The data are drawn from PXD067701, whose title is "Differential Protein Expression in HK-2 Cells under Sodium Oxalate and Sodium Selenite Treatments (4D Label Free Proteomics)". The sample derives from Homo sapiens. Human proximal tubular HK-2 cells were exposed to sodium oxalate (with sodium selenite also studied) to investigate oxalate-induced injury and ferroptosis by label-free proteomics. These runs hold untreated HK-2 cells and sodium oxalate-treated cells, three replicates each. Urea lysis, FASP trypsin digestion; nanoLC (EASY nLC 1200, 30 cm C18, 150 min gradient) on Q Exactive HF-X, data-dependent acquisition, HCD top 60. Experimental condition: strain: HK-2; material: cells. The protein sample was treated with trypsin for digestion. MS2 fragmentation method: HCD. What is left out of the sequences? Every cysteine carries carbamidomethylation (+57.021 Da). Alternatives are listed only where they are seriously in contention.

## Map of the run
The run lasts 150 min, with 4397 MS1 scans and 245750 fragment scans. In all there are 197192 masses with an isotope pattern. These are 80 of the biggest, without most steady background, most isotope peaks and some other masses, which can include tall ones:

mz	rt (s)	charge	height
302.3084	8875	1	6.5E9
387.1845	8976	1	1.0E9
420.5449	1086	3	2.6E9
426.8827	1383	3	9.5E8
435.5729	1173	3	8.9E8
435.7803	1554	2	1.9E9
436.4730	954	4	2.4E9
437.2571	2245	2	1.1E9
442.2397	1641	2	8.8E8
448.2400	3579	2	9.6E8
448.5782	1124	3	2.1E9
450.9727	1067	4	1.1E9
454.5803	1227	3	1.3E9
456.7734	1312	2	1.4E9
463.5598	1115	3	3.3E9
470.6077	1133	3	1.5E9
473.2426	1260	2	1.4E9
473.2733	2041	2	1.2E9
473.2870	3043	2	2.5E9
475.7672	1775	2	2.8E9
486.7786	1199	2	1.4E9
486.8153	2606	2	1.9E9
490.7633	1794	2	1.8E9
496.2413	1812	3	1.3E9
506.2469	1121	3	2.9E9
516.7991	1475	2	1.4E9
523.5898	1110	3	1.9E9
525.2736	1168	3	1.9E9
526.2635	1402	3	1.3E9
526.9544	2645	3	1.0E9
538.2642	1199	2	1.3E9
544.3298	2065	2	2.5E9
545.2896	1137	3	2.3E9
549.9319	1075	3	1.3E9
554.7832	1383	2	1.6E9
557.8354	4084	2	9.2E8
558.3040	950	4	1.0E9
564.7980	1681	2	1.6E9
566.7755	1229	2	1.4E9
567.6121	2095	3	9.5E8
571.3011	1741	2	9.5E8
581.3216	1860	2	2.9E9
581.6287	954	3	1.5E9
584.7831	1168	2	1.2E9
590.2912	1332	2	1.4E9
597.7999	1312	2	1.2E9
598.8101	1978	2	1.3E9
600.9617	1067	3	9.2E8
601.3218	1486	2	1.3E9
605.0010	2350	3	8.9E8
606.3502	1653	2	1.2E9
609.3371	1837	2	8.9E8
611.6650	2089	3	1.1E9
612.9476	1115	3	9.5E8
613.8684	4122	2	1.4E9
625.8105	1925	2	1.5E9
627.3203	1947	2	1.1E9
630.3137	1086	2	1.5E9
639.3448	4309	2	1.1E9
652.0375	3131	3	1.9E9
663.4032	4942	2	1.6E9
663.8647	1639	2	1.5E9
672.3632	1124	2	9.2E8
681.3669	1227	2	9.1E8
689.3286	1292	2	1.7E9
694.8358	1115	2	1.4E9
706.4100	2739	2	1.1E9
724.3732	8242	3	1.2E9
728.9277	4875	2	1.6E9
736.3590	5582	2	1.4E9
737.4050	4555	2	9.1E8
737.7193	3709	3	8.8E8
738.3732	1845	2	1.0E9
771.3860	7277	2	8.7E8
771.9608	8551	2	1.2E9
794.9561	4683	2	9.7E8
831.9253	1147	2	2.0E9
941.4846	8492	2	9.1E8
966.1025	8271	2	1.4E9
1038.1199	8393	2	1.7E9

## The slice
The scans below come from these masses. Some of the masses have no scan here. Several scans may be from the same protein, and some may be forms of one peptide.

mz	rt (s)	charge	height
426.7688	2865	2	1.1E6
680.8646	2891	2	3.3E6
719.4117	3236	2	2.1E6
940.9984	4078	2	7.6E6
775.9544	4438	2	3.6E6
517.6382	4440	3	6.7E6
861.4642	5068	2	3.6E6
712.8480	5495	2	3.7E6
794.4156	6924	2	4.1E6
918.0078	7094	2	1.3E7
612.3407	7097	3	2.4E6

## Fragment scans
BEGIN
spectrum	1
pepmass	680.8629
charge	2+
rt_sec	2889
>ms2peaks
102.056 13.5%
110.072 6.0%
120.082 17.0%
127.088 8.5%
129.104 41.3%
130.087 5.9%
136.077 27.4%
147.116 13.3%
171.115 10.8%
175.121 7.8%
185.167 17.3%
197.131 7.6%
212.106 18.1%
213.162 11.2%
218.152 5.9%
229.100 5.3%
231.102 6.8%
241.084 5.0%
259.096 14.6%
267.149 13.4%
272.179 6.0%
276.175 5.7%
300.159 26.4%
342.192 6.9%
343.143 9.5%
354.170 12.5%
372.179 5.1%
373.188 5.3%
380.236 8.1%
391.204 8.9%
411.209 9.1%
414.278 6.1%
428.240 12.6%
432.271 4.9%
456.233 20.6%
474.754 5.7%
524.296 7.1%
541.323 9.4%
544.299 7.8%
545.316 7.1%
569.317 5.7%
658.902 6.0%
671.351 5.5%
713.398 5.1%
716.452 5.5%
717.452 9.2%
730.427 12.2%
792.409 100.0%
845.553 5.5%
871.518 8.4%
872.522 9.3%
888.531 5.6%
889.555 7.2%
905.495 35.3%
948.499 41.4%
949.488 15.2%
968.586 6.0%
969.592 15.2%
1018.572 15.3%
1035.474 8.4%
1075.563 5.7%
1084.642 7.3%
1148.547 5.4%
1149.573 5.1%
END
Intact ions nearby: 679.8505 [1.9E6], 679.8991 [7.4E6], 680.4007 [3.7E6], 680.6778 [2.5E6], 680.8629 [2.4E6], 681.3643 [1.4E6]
Leading candidate: GGPMLLPQTYGAR, fair, 75%
From: Spliceosome associated factor 3, U4/U6 recycling protein (SART3, Q15020), if the peptide is right
Fragment matches: [(136.077, "imm. Y"), (175.121, "y1"), (212.106, "b3"), (428.240, "a5"), (456.233, "b5"), (541.323, "a6"), (569.317, "b6"), (792.409, "y7"), (905.495, "y8"), (1018.572, "y9")]

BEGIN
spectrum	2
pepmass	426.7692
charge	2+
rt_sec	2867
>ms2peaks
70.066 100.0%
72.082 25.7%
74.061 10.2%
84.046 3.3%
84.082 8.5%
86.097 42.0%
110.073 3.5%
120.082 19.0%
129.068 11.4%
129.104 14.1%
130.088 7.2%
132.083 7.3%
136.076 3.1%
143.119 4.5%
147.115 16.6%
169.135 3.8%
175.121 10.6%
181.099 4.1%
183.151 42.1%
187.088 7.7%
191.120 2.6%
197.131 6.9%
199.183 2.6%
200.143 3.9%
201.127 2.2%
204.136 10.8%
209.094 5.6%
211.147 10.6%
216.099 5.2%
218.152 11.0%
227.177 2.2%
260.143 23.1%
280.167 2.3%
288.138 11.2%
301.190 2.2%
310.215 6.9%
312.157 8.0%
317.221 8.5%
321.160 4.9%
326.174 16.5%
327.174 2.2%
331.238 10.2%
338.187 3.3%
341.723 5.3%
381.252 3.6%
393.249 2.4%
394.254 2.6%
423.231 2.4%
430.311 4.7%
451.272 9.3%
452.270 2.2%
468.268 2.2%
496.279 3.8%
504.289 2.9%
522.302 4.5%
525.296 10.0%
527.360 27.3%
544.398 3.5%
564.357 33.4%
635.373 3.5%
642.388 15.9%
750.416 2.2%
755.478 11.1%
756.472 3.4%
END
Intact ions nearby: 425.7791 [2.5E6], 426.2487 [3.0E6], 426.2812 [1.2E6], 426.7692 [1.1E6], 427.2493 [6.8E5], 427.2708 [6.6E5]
Leading candidate: PLDPVLAK, firm, 99%
From: Leucine-rich repeat-containing protein 59 (LRRC59, Q96AG4)
Fragment matches: [(70.066, "imm. P"), (72.082, "imm. V"), (84.082, "imm. K-17"), (86.097, "imm. L/I"), (129.104, "y1-18"), (130.088, "y1-17"), (147.115, "y1"), (169.135, "internal-PV-28"), (183.151, "a2"), (197.131, "internal-PV"), (200.143, "y2-18"), (201.127, "y2-17"), (211.147, "b2"), (218.152, "y2"), (310.215, "internal-PVL"), (312.157, "internal-DPV"), (326.174, "b3"), (331.238, "y3"), (381.252, "internal-PVLA"), (423.231, "b4"), (430.311, "y4"), (504.289, "b5-18"), (522.302, "b5"), (527.360, "y5"), (635.373, "b6"), (642.388, "y6"), (755.478, "y7")]

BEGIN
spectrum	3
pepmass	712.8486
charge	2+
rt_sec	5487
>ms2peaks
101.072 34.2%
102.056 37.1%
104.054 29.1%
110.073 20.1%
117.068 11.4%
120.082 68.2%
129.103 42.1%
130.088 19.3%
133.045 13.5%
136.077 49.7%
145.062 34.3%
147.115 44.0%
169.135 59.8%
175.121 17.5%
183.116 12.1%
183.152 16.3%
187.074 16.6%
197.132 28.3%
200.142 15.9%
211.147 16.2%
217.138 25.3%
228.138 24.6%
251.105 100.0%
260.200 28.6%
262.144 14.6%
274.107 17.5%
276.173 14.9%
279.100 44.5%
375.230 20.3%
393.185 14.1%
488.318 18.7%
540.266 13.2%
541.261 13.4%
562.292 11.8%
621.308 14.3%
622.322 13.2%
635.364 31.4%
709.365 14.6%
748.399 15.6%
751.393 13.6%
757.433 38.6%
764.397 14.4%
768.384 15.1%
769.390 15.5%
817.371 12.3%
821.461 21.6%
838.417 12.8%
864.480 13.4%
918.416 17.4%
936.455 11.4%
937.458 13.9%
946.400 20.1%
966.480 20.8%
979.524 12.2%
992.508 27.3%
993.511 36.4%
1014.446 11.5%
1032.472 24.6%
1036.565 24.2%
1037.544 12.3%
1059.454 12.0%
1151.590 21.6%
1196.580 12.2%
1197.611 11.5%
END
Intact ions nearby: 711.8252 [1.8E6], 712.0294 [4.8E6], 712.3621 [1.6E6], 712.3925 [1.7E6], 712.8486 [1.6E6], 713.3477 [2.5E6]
Leading candidate: SGEDGGTWFLDLK, firm, 99%
From: Hydroxysteroid dehydrogenase-like protein 2 (HSDL2, Q6YN16)
Fragment matches: [(102.056, "imm. E"), (117.068, "a2"), (120.082, "imm. F"), (129.103, "y1-18"), (130.088, "y1-17"), (145.062, "b2"), (147.115, "y1"), (260.200, "y2"), (274.107, "b3"), (375.230, "y3"), (488.318, "y4"), (821.461, "y6"), (1036.565, "y9"), (1151.590, "y10")]

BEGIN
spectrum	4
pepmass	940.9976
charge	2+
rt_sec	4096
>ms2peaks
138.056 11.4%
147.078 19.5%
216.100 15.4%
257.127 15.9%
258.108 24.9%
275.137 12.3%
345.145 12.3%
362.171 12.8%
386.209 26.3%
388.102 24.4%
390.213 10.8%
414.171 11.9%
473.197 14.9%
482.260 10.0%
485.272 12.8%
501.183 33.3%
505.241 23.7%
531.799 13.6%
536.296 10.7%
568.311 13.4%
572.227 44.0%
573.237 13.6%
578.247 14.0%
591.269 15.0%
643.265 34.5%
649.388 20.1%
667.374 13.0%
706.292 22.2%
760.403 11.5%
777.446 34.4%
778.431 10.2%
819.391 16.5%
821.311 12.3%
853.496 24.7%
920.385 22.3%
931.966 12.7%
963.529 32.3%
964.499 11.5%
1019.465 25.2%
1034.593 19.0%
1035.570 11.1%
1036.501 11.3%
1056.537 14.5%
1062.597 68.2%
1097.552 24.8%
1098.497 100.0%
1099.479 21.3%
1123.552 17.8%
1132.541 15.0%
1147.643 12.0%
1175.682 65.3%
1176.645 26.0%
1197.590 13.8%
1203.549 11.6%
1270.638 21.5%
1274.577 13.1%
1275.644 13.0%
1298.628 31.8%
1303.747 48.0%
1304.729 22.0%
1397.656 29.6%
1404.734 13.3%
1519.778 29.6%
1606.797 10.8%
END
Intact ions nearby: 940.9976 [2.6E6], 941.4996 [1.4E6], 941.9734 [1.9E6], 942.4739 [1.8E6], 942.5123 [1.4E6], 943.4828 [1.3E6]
Leading candidate: RHEILQWVLQTDSQQ, firm, 99%
From: Leucine-rich repeat-containing protein 59 (LRRC59, Q96AG4)
Fragment matches: [(147.078, "y1"), (257.127, "y2-18"), (258.108, "y2-17"), (275.137, "y2"), (345.145, "y3-17"), (362.171, "y3"), (482.260, "b7(2+)"), (531.799, "b8(2+)"), (536.296, "b4"), (578.247, "y5"), (649.388, "b5"), (706.292, "y6"), (760.403, "b12(2+)"), (777.446, "b6"), (819.391, "y7"), (931.966, "p-18(2+)"), (963.529, "b7"), (1034.593, "a8"), (1062.597, "b8"), (1175.682, "b9"), (1303.747, "b10")]

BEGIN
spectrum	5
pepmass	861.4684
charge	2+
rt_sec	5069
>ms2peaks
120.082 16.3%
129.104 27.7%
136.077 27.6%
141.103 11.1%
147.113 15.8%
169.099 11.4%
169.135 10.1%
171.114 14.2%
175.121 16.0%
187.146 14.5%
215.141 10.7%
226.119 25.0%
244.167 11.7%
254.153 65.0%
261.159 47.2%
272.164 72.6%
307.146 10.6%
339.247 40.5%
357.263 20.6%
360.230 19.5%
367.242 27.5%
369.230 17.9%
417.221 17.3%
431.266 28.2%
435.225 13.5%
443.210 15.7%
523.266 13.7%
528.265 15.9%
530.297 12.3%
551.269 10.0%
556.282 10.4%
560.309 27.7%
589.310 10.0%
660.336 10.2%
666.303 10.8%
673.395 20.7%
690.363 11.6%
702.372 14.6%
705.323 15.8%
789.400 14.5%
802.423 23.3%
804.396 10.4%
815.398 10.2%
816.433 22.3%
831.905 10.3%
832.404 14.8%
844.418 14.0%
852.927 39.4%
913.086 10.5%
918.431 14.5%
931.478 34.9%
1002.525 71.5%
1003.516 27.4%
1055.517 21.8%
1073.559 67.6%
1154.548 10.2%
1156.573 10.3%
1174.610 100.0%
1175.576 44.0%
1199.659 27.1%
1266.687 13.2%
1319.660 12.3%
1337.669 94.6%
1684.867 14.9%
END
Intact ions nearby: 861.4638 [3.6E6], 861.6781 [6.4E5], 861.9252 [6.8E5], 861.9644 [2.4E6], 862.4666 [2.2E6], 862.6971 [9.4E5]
Leading candidate: LGTIYTAAEEIEAVGGK, good, 90%
From: Hydroxysteroid dehydrogenase-like protein 2 (HSDL2, Q6YN16)
Fragment matches: [(129.104, "y1-18"), (136.077, "imm. Y"), (147.113, "y1"), (171.114, "b2"), (187.146, "internal-TI-28"), (215.141, "internal-TI"), (244.167, "a3"), (254.153, "b3-18"), (261.159, "y3"), (272.164, "b3"), (360.230, "y4"), (367.242, "b4-18"), (431.266, "y5"), (435.225, "internal-GTIY"), (530.297, "b5-18"), (560.309, "y6"), (660.336, "y13-18(2+)"), (673.395, "y7"), (931.478, "y9"), (1002.525, "y10"), (1073.559, "y11"), (1174.610, "y12"), (1319.660, "y13-18"), (1337.669, "y13")]

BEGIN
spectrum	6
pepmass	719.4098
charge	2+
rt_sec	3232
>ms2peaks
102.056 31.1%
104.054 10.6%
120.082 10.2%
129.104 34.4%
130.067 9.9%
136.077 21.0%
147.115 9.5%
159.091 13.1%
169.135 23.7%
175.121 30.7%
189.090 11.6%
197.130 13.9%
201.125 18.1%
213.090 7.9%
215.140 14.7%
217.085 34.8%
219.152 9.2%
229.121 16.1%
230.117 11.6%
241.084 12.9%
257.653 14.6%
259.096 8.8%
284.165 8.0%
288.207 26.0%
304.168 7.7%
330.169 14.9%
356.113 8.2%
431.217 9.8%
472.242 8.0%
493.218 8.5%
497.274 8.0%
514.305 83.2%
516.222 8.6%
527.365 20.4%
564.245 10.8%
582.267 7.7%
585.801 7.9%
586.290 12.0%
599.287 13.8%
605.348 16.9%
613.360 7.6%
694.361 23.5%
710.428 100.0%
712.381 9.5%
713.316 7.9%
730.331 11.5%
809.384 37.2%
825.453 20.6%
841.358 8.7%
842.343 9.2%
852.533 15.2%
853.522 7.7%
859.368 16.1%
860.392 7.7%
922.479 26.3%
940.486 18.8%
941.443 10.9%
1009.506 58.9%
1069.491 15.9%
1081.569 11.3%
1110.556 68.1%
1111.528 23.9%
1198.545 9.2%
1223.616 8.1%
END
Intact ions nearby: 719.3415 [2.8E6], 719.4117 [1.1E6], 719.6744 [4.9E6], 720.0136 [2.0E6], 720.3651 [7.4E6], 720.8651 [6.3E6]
Leading candidate: DLKDNPLDPVLAK, fair, 75%
From: Leucine-rich repeat-containing protein 59 (LRRC59, Q96AG4), if the peptide is right
Fragment matches: [(129.104, "y1-18"), (147.115, "y1"), (201.125, "a2"), (229.121, "b2"), (472.242, "b4"), (527.365, "y5"), (586.290, "b5"), (605.348, "y11(2+)"), (852.533, "y8"), (1081.569, "y10")]

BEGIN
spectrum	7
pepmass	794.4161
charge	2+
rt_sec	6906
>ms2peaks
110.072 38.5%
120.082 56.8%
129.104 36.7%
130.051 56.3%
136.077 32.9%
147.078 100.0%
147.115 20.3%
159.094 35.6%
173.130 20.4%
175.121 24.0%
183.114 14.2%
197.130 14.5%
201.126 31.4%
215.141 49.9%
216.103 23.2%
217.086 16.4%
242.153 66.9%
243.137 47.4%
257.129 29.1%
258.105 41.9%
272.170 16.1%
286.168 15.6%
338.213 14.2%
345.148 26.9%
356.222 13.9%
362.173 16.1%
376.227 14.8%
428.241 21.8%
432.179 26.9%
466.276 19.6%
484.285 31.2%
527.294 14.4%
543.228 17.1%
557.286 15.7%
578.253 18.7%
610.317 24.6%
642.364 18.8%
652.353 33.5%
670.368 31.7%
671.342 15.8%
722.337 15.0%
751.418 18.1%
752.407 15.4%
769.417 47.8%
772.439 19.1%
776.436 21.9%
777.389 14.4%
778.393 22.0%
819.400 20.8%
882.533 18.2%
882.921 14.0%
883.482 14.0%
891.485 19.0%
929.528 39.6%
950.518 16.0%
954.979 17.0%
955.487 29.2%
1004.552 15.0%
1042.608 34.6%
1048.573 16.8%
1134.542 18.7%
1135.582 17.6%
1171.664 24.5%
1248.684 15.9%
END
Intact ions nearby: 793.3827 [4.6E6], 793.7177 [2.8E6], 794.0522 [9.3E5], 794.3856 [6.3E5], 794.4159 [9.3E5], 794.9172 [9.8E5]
Compared with scan 4, the neutral mass is about 293.16 Da lighter. Recurring here: scan 4's y1, y3, y5 and y7. Moved by the same mass: scan 4's b4 to 243.137 (b2 here), b5 to 356.222 (b3 here), b6 to 484.285 (b4 here), b7 to 670.368 (b5 here), b9 to 882.533 (b7 here).
Leading candidate: EILQWVLQTDSQQ, firm, 99%
From: Leucine-rich repeat-containing protein 59 (LRRC59, Q96AG4)
Fragment matches: [(130.051, "y1-17"), (147.078, "y1"), (159.094, "imm. W"), (215.141, "a2"), (243.137, "b2"), (257.129, "y2-18"), (338.213, "b3-18"), (345.148, "y3-17"), (356.222, "b3"), (362.173, "y3"), (432.179, "internal-QTDS"), (466.276, "b4-18"), (484.285, "b4"), (578.253, "y5"), (652.353, "b5-18"), (670.368, "b5"), (751.418, "b6-18"), (752.407, "b6-17"), (819.400, "y7"), (882.533, "b7")]

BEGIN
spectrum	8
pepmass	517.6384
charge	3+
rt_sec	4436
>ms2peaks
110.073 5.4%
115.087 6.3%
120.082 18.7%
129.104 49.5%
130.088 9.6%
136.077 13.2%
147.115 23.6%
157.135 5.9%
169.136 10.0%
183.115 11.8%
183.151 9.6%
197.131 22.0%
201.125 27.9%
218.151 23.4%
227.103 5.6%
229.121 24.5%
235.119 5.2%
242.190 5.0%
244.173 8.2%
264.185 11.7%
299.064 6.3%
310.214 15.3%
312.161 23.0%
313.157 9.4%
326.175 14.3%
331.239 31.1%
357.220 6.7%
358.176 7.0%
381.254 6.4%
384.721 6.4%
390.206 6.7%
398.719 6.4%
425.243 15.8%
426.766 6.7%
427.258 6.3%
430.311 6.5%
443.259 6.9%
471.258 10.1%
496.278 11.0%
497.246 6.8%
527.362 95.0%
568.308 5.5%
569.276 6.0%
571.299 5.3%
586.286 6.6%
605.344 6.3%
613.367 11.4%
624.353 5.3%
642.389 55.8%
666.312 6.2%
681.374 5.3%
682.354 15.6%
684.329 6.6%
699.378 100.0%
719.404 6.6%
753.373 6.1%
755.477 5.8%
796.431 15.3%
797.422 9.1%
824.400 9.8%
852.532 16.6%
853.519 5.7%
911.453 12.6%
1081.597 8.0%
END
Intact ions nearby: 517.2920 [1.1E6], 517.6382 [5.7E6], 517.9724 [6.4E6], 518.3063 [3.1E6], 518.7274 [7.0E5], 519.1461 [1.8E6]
Compared with scan 2, this peptide measures about 698.37 Da heavier. The peaks in common include that scan's y1, y2, y3, y4, y5, y6 and y7.
Leading candidate: LDLKDNPLDPVLAK, firm, 99%
From: Leucine-rich repeat-containing protein 59 (LRRC59, Q96AG4)
Fragment matches: [(129.104, "y1-18"), (130.088, "y1-17"), (147.115, "y1"), (169.136, "internal-PV-28"), (197.131, "internal-PV"), (201.125, "a2"), (218.151, "y2"), (229.121, "b2"), (242.190, "internal-LK"), (264.185, "y5(2+)"), (310.214, "internal-PVL"), (312.161, "internal-DPV"), (326.175, "internal-PLD"), (331.239, "y3"), (357.220, "internal-DLK"), (358.176, "internal-KDN"), (381.254, "internal-PVLA"), (390.206, "b7-17(2+)"), (398.719, "b7(2+)"), (425.243, "internal-LDPV"), (426.766, "y8(2+)"), (430.311, "y4"), (527.362, "y5"), (568.308, "b5-17"), (605.344, "y11(2+)"), (642.389, "y6"), (681.374, "b6-18"), (682.354, "b6-17"), (699.378, "b6"), (719.404, "y13(2+)"), (755.477, "y7"), (796.431, "b7"), (852.532, "y8"), (1081.597, "y10")]

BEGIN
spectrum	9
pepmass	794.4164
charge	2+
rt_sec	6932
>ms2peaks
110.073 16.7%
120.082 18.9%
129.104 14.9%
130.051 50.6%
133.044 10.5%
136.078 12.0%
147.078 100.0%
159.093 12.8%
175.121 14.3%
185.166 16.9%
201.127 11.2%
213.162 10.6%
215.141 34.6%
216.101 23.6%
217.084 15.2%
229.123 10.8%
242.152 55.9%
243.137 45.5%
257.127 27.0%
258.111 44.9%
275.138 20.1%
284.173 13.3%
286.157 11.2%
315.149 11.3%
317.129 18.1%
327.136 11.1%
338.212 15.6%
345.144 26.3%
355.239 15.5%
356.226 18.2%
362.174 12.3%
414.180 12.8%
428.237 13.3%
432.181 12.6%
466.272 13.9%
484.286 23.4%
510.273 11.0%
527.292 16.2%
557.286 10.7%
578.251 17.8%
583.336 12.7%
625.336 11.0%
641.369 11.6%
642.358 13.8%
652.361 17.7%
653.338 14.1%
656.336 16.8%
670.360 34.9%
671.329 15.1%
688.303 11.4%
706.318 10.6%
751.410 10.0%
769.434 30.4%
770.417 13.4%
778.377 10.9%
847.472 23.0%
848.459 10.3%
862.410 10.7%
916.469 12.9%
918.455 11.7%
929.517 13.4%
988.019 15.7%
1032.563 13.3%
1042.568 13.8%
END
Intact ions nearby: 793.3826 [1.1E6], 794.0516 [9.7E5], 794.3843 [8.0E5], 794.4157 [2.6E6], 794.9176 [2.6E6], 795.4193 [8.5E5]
Same precursor as scan 7 and at about the same time. Shared peaks include scan 7's b2, b3, b4, b5, y1, y3 and y5.
Leading candidate: EILQWVLQTDSQQ, firm, 99%
From: Leucine-rich repeat-containing protein 59 (LRRC59, Q96AG4)
Fragment matches: [(130.051, "y1-17"), (147.078, "y1"), (159.093, "imm. W"), (185.166, "internal-VL-28"), (213.162, "internal-VL"), (215.141, "a2"), (216.101, "internal-SQ"), (217.084, "internal-TD"), (242.152, "internal-LQ"), (243.137, "b2"), (257.127, "y2-18"), (258.111, "y2-17"), (275.138, "y2"), (286.157, "internal-WV"), (315.149, "internal-QW"), (338.212, "b3-18"), (345.144, "y3-17"), (355.239, "internal-ILQ"), (356.226, "b3"), (362.174, "y3"), (428.237, "internal-LQW"), (432.181, "internal-QTDS"), (466.272, "b4-18"), (484.286, "b4"), (578.251, "y5"), (652.361, "b5-18"), (653.338, "b5-17"), (670.360, "b5"), (688.303, "y6-18"), (706.318, "y6"), (751.410, "b6-18"), (769.434, "b6"), (918.455, "y8")]

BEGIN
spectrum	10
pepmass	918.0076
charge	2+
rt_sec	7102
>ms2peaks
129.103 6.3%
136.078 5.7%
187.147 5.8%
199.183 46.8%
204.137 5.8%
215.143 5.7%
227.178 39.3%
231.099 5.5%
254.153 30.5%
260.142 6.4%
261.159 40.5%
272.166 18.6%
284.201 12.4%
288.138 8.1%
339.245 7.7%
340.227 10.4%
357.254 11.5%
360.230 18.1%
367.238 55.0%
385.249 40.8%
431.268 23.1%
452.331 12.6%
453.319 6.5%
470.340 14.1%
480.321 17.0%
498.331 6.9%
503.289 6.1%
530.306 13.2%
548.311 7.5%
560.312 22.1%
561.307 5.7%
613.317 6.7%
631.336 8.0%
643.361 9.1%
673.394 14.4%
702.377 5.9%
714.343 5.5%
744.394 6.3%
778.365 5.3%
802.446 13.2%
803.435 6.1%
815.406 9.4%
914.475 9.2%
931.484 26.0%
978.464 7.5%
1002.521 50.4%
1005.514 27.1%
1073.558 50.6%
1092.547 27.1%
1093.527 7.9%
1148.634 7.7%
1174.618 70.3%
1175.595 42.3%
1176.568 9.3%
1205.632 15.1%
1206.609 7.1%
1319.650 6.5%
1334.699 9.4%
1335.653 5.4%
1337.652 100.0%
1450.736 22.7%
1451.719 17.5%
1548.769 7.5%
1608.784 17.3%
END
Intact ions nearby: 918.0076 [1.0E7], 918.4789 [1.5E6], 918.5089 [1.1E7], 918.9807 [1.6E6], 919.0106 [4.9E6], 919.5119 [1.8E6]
Compared with scan 5, the neutral mass is about 113.08 Da heavier. Shared peaks include that scan's y5, y6, y7, y9, y10, y11, y12 and y13. Moved by the same mass: that scan's b2 to 284.201 (b3 here), b3 to 385.249 (b4 here).
Leading candidate: LLGTIYTAAEEIEAVGGK, firm, 99%
From: Hydroxysteroid dehydrogenase-like protein 2 (HSDL2, Q6YN16)
Fragment matches: [(129.103, "y1-18"), (136.078, "imm. Y"), (187.147, "internal-TI-28"), (199.183, "a2"), (204.137, "y2"), (215.143, "internal-TI"), (227.178, "b2"), (254.153, "internal-LGT-18"), (261.159, "y3"), (272.166, "internal-LGT"), (284.201, "b3"), (357.254, "a4"), (360.230, "y4"), (367.238, "b4-18"), (385.249, "b4"), (431.268, "y5"), (470.340, "a5"), (480.321, "b5-18"), (498.331, "b5"), (560.312, "y6"), (673.394, "y7"), (802.446, "y8"), (914.475, "y9-17"), (931.484, "y9"), (1002.521, "y10"), (1073.558, "y11"), (1174.618, "y12"), (1319.650, "y13-18"), (1337.652, "y13"), (1450.736, "y14")]

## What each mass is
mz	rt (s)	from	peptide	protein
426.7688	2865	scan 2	PLDPVLAK	LRRC59
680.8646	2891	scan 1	GGPMLLPQTYGAR (uncertain)	SART3, if the peptide is right
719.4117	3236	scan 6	DLKDNPLDPVLAK (uncertain)	LRRC59, if the peptide is right
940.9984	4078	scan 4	RHEILQWVLQTDSQQ	LRRC59
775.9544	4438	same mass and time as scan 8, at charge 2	LDLKDNPLDPVLAK	LRRC59
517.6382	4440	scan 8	LDLKDNPLDPVLAK	LRRC59
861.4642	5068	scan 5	LGTIYTAAEEIEAVGGK	HSDL2
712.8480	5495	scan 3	SGEDGGTWFLDLK	HSDL2
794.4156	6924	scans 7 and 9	EILQWVLQTDSQQ	LRRC59
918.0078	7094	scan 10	LLGTIYTAAEEIEAVGGK	HSDL2
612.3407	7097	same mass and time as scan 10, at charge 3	LLGTIYTAAEEIEAVGGK	HSDL2

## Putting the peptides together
- Scans 2, 4, 7, 8 and 9: 4 peptides of Leucine-rich repeat-containing protein 59 (LRRC59, Q96AG4). These scans cover residues 113-126 and 293-307 of its 307 residues. Scan 6 may belong here too.
- Scans 3, 5 and 10: 3 peptides of Hydroxysteroid dehydrogenase-like protein 2 (HSDL2, Q6YN16). These scans cover residues 50-67 and 338-350 of its 418 residues.